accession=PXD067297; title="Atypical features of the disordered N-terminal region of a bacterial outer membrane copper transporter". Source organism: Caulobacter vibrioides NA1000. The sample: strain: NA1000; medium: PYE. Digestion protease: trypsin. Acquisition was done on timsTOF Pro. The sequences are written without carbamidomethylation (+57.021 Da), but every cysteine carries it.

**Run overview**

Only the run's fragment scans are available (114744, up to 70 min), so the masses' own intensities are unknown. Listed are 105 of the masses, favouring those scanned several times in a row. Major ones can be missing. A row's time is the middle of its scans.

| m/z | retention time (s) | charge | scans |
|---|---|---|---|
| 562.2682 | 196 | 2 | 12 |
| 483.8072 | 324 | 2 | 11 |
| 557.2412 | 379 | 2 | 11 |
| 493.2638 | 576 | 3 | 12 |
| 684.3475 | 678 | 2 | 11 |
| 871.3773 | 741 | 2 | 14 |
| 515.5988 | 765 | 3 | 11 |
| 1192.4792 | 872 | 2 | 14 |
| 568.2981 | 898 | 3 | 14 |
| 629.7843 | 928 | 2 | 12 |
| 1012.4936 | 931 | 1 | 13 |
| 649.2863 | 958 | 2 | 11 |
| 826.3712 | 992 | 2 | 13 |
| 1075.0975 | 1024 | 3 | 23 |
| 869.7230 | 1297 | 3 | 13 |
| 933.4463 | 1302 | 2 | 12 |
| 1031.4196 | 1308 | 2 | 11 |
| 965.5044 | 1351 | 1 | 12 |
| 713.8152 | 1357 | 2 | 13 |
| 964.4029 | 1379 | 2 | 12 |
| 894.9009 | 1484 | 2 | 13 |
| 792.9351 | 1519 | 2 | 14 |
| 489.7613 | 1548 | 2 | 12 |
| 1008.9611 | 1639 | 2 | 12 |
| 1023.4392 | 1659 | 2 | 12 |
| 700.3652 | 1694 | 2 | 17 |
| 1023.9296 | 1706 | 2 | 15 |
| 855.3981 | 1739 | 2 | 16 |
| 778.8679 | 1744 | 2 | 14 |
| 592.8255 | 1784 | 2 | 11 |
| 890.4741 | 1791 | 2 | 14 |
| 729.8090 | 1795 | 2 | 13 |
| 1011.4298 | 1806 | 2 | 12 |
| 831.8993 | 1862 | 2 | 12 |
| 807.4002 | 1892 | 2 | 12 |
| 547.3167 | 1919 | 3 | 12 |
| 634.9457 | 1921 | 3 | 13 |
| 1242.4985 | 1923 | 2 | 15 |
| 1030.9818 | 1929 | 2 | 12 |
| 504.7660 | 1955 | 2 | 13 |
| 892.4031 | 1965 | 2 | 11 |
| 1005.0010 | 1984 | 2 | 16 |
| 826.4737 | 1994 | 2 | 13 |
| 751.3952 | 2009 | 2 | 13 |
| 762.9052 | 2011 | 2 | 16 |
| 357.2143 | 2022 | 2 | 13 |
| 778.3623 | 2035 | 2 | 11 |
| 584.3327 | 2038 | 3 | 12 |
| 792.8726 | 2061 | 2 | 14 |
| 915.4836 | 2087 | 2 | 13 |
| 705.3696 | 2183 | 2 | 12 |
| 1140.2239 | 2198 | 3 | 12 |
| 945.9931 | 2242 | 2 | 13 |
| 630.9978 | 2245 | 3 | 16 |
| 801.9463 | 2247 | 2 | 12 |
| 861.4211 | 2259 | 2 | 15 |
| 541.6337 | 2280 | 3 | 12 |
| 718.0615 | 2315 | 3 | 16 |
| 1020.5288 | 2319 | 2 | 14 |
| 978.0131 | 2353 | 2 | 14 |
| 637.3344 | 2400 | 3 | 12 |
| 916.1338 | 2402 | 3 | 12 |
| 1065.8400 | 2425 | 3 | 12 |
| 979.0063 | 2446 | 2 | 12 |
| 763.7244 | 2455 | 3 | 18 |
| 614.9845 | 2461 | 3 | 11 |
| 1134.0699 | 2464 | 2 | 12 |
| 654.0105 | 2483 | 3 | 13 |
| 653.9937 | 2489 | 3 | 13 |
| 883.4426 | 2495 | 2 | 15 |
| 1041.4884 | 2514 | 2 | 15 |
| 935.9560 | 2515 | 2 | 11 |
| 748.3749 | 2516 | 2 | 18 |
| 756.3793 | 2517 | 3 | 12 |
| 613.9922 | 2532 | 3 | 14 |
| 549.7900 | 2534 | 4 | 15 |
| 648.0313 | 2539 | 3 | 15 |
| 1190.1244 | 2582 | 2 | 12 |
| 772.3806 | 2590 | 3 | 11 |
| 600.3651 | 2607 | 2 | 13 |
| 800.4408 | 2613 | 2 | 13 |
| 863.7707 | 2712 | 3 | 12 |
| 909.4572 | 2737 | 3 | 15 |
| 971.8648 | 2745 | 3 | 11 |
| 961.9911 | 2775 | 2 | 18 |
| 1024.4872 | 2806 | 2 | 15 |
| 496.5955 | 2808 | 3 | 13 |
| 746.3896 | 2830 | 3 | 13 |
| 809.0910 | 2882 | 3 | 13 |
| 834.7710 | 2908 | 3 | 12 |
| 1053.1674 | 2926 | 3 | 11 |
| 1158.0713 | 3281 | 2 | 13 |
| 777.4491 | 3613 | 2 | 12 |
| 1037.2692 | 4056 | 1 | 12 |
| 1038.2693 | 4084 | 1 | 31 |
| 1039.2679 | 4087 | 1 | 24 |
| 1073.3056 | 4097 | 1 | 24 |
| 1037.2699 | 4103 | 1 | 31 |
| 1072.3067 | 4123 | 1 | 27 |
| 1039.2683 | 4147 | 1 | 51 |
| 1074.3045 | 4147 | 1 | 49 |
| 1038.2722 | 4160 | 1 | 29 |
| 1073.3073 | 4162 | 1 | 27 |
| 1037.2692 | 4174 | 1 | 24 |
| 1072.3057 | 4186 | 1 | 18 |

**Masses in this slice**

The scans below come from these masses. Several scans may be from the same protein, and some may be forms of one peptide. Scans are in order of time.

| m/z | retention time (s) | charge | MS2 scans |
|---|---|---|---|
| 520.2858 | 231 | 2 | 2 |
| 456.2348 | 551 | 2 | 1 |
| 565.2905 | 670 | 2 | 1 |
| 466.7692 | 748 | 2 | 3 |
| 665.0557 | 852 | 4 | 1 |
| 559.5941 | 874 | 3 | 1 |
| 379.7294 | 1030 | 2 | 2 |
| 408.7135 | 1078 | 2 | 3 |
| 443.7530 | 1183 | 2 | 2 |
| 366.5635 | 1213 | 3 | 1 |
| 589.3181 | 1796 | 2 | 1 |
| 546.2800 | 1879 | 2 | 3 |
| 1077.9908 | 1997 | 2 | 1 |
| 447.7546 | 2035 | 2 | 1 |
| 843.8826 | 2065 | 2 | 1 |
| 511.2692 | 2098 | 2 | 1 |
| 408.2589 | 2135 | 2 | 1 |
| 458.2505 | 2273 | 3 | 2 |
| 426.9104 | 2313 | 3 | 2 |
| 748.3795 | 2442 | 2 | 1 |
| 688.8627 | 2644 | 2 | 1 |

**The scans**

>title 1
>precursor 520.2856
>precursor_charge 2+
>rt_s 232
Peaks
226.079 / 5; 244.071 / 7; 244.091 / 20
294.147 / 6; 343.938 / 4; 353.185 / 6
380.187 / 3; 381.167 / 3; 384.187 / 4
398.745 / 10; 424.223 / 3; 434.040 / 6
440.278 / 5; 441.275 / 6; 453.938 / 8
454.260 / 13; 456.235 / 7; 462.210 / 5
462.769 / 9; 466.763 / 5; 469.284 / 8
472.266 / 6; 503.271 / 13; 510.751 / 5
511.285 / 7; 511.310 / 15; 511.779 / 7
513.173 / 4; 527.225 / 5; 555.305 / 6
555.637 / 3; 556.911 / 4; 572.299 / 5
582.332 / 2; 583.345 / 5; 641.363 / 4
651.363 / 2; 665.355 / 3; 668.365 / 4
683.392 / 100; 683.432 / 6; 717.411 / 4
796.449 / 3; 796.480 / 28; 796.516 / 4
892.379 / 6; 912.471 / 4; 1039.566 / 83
Sequence: DQITAAHRK
Confidence in the match: 99%
Other contenders: none close
Fragment ions: 226.08: b2-H2O, 244.09: b2, 398.75: y7 2+, 440.28: y3, 454.26: y8-NH3 2+, 462.77: y8 2+, 511.29: precursor-H2O 2+, 511.31: y4, 511.78: precursor-NH3 2+, 683.39: y6, 796.48: y7, 1039.57: precursor

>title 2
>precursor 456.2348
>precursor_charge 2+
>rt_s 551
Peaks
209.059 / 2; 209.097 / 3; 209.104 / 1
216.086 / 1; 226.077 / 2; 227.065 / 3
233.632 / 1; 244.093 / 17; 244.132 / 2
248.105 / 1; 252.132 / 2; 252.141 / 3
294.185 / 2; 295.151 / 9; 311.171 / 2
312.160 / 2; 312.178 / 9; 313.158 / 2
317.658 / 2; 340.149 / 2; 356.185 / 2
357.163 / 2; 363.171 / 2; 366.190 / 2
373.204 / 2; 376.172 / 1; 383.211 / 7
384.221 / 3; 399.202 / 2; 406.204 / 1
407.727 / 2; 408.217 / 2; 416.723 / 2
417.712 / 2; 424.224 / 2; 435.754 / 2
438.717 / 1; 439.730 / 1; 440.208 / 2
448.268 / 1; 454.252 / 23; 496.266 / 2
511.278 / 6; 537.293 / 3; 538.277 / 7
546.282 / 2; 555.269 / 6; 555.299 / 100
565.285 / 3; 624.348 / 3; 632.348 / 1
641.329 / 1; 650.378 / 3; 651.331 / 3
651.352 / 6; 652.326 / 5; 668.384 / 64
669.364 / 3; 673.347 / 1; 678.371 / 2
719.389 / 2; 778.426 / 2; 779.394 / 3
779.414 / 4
Against scan 1, this peptide measures about 128.10 Da lighter. Shared peaks include that scan's b2. Moved by the same mass: scan 1's y3 to 312.18 (y2 here), y4 to 383.21 (y3 here), y6 to 555.30 (y5 here), y7 to 668.38 (y6 here).
Sequence: DQITAAHR
Confidence in the match: 90%
Other contenders: none close
Fragment ions: 209.10: internal AH, 227.07: b2-NH3, 244.09: b2, 295.15: y2-NH3, 312.18: y2, 340.15: b3-NH3, 366.19: y3-NH3, 383.21: y3, 454.25: y4, 537.29: y5-H2O, 538.28: y5-NH3, 555.30: y5, 650.38: y6-H2O, 651.35: y6-NH3, 668.38: y6, 778.43: y7-H2O, 779.41: y7-NH3

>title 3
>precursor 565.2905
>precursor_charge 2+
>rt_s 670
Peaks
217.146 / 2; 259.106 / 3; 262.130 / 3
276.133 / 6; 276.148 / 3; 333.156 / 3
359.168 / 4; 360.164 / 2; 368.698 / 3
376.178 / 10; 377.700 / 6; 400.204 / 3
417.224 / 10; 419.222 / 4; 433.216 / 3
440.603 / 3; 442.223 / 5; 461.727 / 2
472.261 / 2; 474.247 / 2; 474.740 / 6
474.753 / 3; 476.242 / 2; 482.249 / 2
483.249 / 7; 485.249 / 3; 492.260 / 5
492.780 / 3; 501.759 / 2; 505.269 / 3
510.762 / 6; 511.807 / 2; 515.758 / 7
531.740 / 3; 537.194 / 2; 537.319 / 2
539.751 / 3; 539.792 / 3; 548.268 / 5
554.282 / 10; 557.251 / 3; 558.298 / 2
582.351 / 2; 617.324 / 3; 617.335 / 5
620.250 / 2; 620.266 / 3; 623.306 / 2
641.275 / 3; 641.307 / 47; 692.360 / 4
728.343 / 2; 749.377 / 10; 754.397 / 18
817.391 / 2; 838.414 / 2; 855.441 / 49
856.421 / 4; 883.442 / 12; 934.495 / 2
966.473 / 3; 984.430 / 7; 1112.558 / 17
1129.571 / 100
Sequence: VFEHQSQVR
Confidence in the match: 99%
Other contenders: none close
Fragment ions: 368.70: y6-H2O 2+, 377.70: y6 2+, 433.22: y7-H2O 2+, 442.22: y7 2+, 515.76: y8 2+, 617.34: y5, 641.31: b5, 728.34: b6, 754.40: y6, 883.44: y7, 1129.57: precursor

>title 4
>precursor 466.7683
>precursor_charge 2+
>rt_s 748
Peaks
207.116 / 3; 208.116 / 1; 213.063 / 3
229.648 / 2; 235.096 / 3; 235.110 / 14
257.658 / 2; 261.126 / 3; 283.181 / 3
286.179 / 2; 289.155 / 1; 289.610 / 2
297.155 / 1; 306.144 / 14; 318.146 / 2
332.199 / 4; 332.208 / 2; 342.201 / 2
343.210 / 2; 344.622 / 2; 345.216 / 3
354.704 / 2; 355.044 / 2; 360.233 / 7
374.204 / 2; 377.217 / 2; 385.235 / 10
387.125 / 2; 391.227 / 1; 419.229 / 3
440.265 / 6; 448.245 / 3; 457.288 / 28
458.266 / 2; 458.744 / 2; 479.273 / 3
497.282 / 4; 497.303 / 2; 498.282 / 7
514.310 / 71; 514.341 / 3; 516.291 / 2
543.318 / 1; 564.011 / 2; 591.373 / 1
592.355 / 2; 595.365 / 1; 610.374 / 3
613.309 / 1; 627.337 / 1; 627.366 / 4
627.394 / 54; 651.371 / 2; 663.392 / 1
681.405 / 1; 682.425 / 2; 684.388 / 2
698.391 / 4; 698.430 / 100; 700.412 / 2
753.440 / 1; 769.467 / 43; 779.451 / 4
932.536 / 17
Sequence: YAALGPGKR
Confidence in the match: 99%
Other contenders: none close
Fragment ions: 207.12: a2, 235.11: b2, 257.66: y5 2+, 306.14: b3, 343.21: y3-NH3, 360.23: y3, 385.24: y8 2+, 419.23: b4, 440.27: y4-NH3, 457.29: y4, 497.28: y5-NH3, 514.31: y5, 610.37: y6-NH3, 627.39: y6, 681.41: y7-NH3, 698.43: y7, 769.47: y8, 932.54: precursor

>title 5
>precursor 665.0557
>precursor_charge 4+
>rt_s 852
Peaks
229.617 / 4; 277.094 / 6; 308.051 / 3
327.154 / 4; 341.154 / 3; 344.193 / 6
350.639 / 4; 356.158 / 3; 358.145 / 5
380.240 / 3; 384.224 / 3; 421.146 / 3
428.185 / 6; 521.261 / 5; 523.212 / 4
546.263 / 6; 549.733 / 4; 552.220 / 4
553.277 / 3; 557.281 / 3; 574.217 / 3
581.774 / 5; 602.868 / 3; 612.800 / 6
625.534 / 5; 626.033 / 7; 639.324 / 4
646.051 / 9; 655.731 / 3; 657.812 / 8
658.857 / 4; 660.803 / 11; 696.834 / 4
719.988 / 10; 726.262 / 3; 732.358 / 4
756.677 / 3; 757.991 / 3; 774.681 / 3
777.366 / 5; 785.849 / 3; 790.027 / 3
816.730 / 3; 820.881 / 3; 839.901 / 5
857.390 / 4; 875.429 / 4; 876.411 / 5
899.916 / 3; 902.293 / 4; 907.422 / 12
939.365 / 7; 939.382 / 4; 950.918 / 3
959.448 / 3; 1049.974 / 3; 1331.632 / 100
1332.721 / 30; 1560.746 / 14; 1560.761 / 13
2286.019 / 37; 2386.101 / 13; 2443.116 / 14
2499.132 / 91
Sequence: SAGGVEEGASHDPADATHRPDAAPEGR
Confidence in the match: 90%
Other contenders: none close
Fragment ions: 553.28: y10 2+, 625.53: y25 4+, 639.32: y12 2+, 660.80: precursor-NH3 4+, 696.83: y13 2+, 732.36: y14 2+, 857.39: y26 3+, 1560.75: y15, 2286.02: y22, 2499.13: y25

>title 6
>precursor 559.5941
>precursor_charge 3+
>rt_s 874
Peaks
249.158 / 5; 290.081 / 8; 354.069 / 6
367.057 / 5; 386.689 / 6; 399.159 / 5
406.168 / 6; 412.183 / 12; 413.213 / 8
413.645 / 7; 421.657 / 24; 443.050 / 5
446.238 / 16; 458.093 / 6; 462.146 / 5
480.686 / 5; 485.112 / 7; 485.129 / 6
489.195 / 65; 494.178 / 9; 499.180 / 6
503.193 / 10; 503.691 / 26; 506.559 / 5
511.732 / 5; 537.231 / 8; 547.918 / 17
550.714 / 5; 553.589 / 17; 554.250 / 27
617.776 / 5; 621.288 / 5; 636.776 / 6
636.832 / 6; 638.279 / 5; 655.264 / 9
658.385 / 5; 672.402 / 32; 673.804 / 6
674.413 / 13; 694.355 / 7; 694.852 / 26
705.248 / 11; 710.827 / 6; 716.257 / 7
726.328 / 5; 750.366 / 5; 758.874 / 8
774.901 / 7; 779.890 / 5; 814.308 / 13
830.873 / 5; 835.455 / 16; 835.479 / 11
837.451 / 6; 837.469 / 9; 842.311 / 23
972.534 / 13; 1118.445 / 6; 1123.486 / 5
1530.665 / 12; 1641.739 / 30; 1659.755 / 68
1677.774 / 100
Sequence: CEDKGDHYLINGQK
Confidence in the match: 99%
Other contenders: none close
Fragment ions: 290.08: b2, 413.21: internal INGQ, 421.66: b7 2+, 446.24: y4, 494.18: b8-H2O 2+, 503.19: b8 2+, 553.59: precursor-H2O 3+, 636.83: y11 2+, 672.40: y6, 694.36: y12 2+, 705.25: b6, 750.37: y13-NH3 2+, 758.87: y13 2+, 835.48: y7, 842.31: b7, 972.53: y8, 1118.45: b9, 1530.67: b13

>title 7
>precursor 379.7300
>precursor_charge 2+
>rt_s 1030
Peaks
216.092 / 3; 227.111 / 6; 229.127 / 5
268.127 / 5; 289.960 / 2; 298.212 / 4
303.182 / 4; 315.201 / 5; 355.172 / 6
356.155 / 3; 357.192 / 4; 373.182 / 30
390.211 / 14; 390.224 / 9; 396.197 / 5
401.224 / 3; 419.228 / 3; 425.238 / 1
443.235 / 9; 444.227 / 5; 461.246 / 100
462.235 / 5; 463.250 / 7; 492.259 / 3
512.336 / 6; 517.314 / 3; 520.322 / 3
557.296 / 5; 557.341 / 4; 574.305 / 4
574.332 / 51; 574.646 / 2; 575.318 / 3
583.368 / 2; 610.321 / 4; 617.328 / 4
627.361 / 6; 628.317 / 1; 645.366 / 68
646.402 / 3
Sequence: LAIASGAR
Confidence in the match: 99%
Other contenders: none close
Fragment ions: 229.13: y2-NH3, 298.21: b3, 303.18: y3, 373.18: y4-NH3, 390.21: y4, 443.24: y5-H2O, 444.23: y5-NH3, 461.25: y5, 557.30: y6-NH3, 574.33: y6, 627.36: y7-H2O, 645.37: y7

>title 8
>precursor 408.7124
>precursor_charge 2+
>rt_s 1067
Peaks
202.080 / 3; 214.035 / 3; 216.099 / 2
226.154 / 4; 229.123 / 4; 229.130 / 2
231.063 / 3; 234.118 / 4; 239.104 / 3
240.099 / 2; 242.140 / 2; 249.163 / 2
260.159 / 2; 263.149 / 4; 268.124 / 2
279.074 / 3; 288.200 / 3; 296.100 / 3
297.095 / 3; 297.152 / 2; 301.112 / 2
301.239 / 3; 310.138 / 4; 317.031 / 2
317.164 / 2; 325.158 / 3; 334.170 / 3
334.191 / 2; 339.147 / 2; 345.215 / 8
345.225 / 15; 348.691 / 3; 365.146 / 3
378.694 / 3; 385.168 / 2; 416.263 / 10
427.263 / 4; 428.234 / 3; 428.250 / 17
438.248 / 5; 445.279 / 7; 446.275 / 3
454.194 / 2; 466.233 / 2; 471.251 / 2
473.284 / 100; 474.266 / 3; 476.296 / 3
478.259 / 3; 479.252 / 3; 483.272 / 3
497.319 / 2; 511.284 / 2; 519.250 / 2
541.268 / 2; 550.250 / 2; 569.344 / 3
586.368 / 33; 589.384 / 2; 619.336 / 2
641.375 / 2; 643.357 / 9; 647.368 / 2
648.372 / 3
Sequence: DDLGAVAR
Confidence in the match: 98%
Other contenders: none close
Fragment ions: 229.13: y2-NH3, 231.06: b2, 345.23: y3, 416.26: y4, 454.19: b5-H2O, 473.28: y5, 569.34: y6-NH3, 586.37: y6

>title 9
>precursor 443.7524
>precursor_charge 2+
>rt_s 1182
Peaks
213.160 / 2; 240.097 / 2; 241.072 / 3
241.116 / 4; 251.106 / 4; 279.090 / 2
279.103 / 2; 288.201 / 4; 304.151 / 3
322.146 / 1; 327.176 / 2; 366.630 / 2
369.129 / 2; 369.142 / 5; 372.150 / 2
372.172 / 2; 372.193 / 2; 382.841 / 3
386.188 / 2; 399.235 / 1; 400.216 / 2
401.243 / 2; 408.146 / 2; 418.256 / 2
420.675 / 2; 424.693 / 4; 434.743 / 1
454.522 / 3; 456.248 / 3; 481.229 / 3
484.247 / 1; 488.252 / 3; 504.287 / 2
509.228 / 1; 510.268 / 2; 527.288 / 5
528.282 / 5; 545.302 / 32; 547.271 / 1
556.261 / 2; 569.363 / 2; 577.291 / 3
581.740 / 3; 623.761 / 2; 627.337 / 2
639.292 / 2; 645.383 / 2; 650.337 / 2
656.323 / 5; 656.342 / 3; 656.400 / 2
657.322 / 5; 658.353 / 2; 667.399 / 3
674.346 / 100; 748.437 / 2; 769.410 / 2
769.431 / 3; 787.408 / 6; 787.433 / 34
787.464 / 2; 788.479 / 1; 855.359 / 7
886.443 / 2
Sequence: VLEQELR
Confidence in the match: 99%
Other contenders: none close
Fragment ions: 213.16: b2, 288.20: y2, 399.24: y3-H2O, 400.22: y3-NH3, 434.74: precursor-H2O 2+, 527.29: y4-H2O, 528.28: y4-NH3, 545.30: y4, 656.34: y5-H2O, 657.32: y5-NH3, 674.35: y5, 769.41: y6-H2O, 787.43: y6

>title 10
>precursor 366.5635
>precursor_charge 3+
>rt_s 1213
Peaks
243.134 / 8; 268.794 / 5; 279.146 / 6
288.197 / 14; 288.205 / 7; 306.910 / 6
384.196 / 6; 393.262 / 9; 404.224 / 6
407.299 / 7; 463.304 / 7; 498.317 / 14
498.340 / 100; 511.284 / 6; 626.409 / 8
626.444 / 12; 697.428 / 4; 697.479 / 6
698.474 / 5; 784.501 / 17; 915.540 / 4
Sequence: AIESAKPILR
Confidence in the match: 90%
Other contenders: none close
Fragment ions: 243.13: internal IE, 288.21: y2, 498.34: y4, 626.44: y5, 697.48: y6, 784.50: y7

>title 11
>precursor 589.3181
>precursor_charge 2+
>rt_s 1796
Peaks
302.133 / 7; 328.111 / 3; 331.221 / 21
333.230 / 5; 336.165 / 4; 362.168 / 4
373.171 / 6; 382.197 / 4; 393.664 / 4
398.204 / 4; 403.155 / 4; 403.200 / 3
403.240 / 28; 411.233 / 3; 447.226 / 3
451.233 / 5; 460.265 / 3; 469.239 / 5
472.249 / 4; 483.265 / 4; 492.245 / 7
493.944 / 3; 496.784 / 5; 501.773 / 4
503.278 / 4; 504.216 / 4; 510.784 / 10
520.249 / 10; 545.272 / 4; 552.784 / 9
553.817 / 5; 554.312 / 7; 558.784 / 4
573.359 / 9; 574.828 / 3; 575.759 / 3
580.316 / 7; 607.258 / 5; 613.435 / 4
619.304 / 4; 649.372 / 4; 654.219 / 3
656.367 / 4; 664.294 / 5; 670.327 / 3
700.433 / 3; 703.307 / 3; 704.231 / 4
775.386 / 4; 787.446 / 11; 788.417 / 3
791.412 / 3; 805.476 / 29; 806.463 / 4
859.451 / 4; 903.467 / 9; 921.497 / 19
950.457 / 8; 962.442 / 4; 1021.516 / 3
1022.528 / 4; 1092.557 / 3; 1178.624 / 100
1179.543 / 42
Sequence: ASVDFVLDRR
Confidence in the match: 90%
Other contenders: none close
Fragment ions: 331.22: y2, 373.17: b4, 403.24: y6 2+, 492.25: a5, 501.77: y8-NH3 2+, 520.25: b5, 580.32: precursor-H2O 2+, 619.30: b6, 787.45: y6-H2O, 805.48: y6, 903.47: y7-NH3

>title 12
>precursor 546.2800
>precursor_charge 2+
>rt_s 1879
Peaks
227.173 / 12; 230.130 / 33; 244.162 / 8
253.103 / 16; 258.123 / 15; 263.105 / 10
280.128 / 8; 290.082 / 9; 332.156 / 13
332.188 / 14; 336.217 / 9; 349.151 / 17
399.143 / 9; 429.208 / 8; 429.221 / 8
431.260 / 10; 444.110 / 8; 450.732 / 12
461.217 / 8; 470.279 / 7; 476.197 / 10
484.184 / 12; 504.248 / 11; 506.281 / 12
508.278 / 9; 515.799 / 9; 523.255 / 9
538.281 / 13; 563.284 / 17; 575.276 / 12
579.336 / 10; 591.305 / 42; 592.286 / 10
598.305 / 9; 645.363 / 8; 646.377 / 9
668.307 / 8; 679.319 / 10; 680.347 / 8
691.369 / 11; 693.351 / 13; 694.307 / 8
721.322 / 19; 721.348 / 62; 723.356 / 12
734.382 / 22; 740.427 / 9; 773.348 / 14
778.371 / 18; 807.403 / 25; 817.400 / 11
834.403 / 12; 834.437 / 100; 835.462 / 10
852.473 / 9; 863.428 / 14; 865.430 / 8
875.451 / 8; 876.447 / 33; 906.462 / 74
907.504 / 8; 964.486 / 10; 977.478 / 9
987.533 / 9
Sequence: AWLEANYPK
Confidence in the match: 90%
Other contenders: none close
Fragment ions: 230.13: a2, 244.16: y2, 258.12: b2, 349.15: internal ANY, 504.25: y4-NH3, 575.28: y5-NH3, 668.31: b6-NH3, 721.35: y6, 817.40: y7-NH3, 834.44: y7

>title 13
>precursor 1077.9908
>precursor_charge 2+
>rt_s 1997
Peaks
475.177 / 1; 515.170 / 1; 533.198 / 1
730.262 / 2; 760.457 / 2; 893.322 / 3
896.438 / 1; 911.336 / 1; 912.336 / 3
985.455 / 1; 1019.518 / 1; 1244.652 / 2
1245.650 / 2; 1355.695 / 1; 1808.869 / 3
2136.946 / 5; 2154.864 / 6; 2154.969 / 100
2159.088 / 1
Sequence: WCQGYSEPGAGSDLASLQTK
Confidence in the match: 90%
Other contenders: none close
Fragment ions: 475.18: b3, 515.17: b4-NH3, 760.46: y7, 893.32: b7-H2O, 911.34: b7, 1244.65: y13, 1245.65: y13 M+1, 1808.87: y18, 2154.97: precursor

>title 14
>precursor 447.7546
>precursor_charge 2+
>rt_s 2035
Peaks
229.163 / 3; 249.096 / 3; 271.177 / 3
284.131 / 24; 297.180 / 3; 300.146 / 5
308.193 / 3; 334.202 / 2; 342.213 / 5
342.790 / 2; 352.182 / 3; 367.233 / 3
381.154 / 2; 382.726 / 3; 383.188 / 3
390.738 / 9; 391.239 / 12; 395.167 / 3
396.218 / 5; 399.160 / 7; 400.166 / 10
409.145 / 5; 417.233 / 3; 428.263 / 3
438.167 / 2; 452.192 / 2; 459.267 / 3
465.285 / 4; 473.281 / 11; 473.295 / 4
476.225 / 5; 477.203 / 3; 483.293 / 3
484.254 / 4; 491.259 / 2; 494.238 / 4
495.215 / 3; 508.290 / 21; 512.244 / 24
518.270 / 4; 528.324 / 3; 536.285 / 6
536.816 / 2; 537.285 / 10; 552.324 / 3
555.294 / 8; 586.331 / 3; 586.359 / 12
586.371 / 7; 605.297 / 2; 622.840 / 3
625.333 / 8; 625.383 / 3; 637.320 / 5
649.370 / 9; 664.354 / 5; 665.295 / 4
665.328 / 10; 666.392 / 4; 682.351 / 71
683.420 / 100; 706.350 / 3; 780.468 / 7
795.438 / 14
Sequence: VLGLLDHQ
Confidence in the match: 99%
Other contenders: none close
Fragment ions: 284.13: y2, 381.15: y3-H2O, 399.16: y3, 494.24: y4-H2O, 495.22: y4-NH3, 512.24: y4, 625.33: y5, 664.35: y6-H2O, 665.33: y6-NH3, 682.35: y6, 795.44: y7

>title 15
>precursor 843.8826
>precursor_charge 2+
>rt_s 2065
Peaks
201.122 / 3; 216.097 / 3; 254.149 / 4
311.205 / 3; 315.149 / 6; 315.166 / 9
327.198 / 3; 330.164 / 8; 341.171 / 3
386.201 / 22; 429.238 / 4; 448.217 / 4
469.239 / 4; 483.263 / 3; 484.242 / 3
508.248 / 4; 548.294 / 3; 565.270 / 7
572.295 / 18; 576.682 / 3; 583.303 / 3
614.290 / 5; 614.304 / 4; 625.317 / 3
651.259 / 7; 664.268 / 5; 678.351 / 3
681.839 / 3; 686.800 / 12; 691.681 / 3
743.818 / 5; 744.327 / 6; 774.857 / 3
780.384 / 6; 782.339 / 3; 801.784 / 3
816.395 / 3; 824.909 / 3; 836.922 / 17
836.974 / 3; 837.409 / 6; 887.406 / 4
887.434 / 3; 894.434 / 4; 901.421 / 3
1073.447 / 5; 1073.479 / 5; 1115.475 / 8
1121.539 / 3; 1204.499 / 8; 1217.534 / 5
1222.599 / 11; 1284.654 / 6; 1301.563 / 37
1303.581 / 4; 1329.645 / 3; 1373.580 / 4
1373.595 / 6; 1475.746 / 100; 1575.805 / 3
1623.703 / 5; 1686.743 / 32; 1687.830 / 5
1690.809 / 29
Sequence: SLNAPMGEDEAPWGGR
Confidence in the match: 90%
Other contenders: none close
Fragment ions: 201.12: b2, 315.17: b3, 386.20: b4, 483.26: b5, 572.30: y5, 614.29: b6, 686.80: y13 2+, 743.82: y14 2+, 782.34: b8-H2O, 887.41: y8, 1073.48: y10, 1115.48: b11, 1204.50: y11, 1301.56: y12

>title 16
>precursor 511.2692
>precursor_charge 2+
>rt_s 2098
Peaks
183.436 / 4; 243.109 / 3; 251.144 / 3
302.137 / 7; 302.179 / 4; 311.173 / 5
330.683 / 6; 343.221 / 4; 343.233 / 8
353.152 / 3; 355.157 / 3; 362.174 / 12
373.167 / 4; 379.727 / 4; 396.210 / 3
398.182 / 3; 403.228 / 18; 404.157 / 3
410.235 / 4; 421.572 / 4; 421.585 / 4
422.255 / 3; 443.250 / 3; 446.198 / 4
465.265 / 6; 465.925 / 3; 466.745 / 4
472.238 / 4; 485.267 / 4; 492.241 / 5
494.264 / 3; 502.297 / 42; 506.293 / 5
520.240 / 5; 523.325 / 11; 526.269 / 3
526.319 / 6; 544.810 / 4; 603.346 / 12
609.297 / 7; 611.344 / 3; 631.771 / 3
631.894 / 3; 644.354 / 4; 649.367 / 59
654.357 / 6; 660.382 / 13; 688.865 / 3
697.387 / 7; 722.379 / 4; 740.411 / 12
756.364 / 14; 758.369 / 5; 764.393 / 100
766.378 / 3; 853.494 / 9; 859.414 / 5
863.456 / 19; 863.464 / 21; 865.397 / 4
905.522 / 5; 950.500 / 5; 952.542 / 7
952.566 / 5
Against scan 11, this peptide measures about 156.10 Da lighter. Shared peaks include that scan's b4 and b5. Moved by the same mass: scan 11's y6 to 649.37 (y5 here).
Sequence: ASVDFVLDR
Confidence in the match: 99%
Other contenders: none close
Fragment ions: 355.16: b4-H2O, 362.17: internal VDF, 373.17: b4, 403.23: y3, 466.75: y8-H2O 2+, 485.27: y4-NH3, 492.24: a5, 502.30: y4, 520.24: b5, 649.37: y5, 764.39: y6, 863.46: y7, 950.50: y8

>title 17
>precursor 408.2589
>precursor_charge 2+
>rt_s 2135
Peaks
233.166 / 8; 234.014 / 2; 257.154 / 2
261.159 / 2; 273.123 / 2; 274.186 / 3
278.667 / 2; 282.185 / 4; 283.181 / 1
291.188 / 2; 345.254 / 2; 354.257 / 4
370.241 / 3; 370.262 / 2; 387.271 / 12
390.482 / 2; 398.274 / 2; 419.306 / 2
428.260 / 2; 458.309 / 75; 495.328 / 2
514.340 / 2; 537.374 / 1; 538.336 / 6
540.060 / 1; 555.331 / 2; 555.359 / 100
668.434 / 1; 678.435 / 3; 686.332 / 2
Sequence: FLPAIVR
Confidence in the match: 99%
Other contenders: none close
Fragment ions: 233.17: a2, 261.16: b2, 274.19: y2, 370.24: y3-NH3, 387.27: y3, 458.31: y4, 538.34: y5-NH3, 555.36: y5

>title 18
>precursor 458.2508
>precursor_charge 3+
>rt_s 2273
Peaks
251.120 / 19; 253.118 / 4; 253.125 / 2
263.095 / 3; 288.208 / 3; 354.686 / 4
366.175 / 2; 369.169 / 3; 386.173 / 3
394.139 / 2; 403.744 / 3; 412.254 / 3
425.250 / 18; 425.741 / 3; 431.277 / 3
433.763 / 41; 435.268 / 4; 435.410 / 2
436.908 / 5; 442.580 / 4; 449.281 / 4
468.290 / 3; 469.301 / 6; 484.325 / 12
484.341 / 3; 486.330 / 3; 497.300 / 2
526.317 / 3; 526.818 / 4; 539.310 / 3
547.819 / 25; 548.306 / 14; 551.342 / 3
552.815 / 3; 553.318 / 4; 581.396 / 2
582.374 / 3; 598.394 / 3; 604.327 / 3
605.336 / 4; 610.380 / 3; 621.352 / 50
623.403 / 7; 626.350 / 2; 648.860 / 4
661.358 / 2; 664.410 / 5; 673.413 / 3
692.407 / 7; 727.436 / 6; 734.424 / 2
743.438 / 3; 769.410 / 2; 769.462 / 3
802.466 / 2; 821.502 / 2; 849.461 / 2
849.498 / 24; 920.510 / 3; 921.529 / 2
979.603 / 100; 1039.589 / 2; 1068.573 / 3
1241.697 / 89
Sequence: MFDLPERPVLR
Confidence in the match: 99%
Other contenders: none close
Fragment ions: 251.12: a2, 394.14: b3, 425.25: y7-NH3 2+, 433.76: y7 2+, 484.33: y4, 539.31: y9-NH3 2+, 547.82: y9 2+, 621.35: y10 2+, 623.40: y5-NH3, 692.41: internal PERPVL, 769.46: y6, 849.50: y7-NH3, 979.60: y8, 1241.70: y10

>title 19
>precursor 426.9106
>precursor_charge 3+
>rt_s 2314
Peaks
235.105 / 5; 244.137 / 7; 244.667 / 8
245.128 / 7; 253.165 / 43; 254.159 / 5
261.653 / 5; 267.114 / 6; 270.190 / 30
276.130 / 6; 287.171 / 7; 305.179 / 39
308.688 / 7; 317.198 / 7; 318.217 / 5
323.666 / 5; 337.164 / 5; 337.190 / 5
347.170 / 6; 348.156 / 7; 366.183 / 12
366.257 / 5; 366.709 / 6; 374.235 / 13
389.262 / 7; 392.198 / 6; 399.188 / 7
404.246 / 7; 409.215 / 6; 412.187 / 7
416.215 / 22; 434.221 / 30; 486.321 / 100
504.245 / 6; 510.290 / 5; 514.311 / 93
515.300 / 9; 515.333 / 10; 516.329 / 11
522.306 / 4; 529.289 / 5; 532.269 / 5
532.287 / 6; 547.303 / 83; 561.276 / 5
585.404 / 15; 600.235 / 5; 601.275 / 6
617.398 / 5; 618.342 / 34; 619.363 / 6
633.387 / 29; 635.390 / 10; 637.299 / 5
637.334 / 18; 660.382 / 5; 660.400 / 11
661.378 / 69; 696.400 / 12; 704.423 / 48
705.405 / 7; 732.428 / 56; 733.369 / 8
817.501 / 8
Sequence: LRPFFALETGK
Confidence in the match: 99%
Other contenders: none close
Fragment ions: 245.13: internal PF, 253.17: b2-NH3, 254.16: internal RP, 270.19: b2, 287.17: y3-H2O, 305.18: y3, 366.71: b6 2+, 416.22: y4-H2O, 434.22: y4, 514.31: b4, 529.29: y5-H2O, 547.30: y5, 618.34: y6, 661.38: b5

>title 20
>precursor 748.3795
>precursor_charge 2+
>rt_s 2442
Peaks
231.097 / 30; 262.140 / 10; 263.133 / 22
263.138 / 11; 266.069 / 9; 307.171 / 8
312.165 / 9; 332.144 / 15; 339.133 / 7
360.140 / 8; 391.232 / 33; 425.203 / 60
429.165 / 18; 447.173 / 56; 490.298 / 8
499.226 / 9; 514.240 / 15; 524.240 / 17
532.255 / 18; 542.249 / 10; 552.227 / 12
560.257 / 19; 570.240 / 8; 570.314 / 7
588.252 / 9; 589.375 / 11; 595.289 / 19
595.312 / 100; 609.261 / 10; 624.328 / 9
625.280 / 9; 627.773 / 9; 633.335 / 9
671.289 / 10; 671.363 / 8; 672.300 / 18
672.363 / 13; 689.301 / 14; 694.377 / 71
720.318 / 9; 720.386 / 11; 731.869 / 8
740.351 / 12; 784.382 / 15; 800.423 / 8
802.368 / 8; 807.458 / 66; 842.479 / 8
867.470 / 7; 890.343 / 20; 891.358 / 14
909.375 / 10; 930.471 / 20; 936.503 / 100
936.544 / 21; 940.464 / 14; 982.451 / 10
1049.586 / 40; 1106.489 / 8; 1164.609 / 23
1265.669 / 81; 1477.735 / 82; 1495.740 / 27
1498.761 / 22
Sequence: TETDLELVGIYDK
Confidence in the match: 99%
Other contenders: none close
Fragment ions: 231.10: b2, 262.14: y2, 332.14: b3, 425.20: y3, 429.17: b4-H2O, 447.17: b4, 542.25: b5-H2O, 560.26: b5, 595.31: y5, 624.33: y11-H2O 2+, 633.34: y11 2+, 671.29: b6-H2O, 689.30: b6, 694.38: y6, 807.46: y7, 936.50: y8, 940.46: b9-H2O, 1049.59: y9, 1164.61: y10, 1265.67: y11

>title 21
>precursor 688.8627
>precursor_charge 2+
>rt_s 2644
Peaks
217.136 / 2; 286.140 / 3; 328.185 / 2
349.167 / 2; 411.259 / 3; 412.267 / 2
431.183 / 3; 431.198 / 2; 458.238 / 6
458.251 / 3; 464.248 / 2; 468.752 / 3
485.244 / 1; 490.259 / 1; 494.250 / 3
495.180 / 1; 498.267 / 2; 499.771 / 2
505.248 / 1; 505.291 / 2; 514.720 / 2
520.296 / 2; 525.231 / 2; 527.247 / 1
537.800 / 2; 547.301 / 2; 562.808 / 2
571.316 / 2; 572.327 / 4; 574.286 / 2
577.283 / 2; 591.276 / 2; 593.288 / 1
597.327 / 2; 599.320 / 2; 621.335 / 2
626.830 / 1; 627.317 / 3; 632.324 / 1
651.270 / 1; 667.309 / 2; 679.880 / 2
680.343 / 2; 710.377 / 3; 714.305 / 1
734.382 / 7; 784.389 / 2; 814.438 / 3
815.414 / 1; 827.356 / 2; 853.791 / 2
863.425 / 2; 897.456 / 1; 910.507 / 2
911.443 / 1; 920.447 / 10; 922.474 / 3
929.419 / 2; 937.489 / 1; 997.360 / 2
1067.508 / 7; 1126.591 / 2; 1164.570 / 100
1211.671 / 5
Sequence: LVPFGEYLPADR
Confidence in the match: 99%
Other contenders: none close
Fragment ions: 458.24: y4, 571.32: y5, 574.29: y10-NH3 2+, 632.32: y11 2+, 680.34: precursor-NH3 2+, 734.38: y6, 863.43: y7, 920.45: y8, 1067.51: y9, 1164.57: y10

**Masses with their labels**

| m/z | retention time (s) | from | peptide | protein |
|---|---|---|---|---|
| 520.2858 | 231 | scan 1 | DQITAAHRK | DUF3606 domain-containing protein (A0A0H3C5V9) |
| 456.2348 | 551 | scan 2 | DQITAAHR | DUF3606 domain-containing protein (A0A0H3C5V9) |
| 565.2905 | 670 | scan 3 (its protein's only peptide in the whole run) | VFEHQSQVR | GIY-YIG endonuclease domain protein (A0A0H3C5G0) (rests on one peptide) |
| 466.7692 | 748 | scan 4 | YAALGPGKR | Dimethylallyltransferase/geranyltranstransferase (A0A0H3C9P5) |
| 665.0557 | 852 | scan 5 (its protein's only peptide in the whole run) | SAGGVEEGASHDPADATHRPDAAPEGR | LuxR-like DNA-binding protein (A0A0H3C4P0) (rests on one peptide) |
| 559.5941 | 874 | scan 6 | CEDKGDHYLINGQK | Acyl-CoA dehydrogenase (A0A0H3CB66) |
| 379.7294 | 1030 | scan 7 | LAIASGAR | Dimethylallyltransferase/geranyltranstransferase (A0A0H3C9P5) |
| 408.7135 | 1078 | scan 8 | DDLGAVAR | Dimethylallyltransferase/geranyltranstransferase (A0A0H3C9P5) |
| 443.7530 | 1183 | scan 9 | VLEQELR | Acyl-CoA dehydrogenase (A0A0H3CB66) |
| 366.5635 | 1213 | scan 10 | AIESAKPILR | lnt |
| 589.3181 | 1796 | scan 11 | ASVDFVLDRR | Dimethylallyltransferase/geranyltranstransferase (A0A0H3C9P5) |
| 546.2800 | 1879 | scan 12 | AWLEANYPK | Acyl-CoA dehydrogenase (A0A0H3CB66) |
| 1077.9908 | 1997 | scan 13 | WCQGYSEPGAGSDLASLQTK | Acyl-CoA dehydrogenase (A0A0H3CB66) |
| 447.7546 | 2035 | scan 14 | VLGLLDHQ | Acyl-CoA dehydrogenase (A0A0H3CB66) |
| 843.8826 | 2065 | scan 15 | SLNAPMGEDEAPWGGR | Acyl-CoA dehydrogenase (A0A0H3CB66) |
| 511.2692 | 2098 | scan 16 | ASVDFVLDR | Dimethylallyltransferase/geranyltranstransferase (A0A0H3C9P5) |
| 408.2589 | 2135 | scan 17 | FLPAIVR | Acyl-CoA dehydrogenase (A0A0H3CB66) |
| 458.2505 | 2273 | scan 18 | MFDLPERPVLR | Dimethylallyltransferase/geranyltranstransferase (A0A0H3C9P5) |
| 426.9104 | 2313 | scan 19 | LRPFFALETGK | Dimethylallyltransferase/geranyltranstransferase (A0A0H3C9P5) |
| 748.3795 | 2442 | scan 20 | TETDLELVGIYDK | lnt |
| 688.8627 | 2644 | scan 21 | LVPFGEYLPADR | lnt |

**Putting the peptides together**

- Scans 1 and 2: 2 peptides of DUF3606 domain-containing protein (CCNA_00428, A0A0H3C5V9). These scans cover residues 36-44 of its 60 residues.
- Scans 4, 7, 8, 11, 16, 18 and 19: 7 peptides of Dimethylallyltransferase/geranyltranstransferase (CCNA_02150, A0A0H3C9P5). These scans cover residues 39-69, 145-152, 167-174 and 284-293 of its 294 residues.
- Scans 6, 9, 12, 13, 14, 15 and 17: 7 peptides of Acyl-CoA dehydrogenase (CCNA_02128, A0A0H3CB66). These scans cover residues 18-42, 84-90, 122-128, 133-166 and 394-401 of its 401 residues.
- Scans 10, 20 and 21: 3 peptides of Apolipoprotein N-acyltransferase (lnt, Q9AC16). These scans cover residues 331-343, 346-357 and 440-449 of its 530 residues.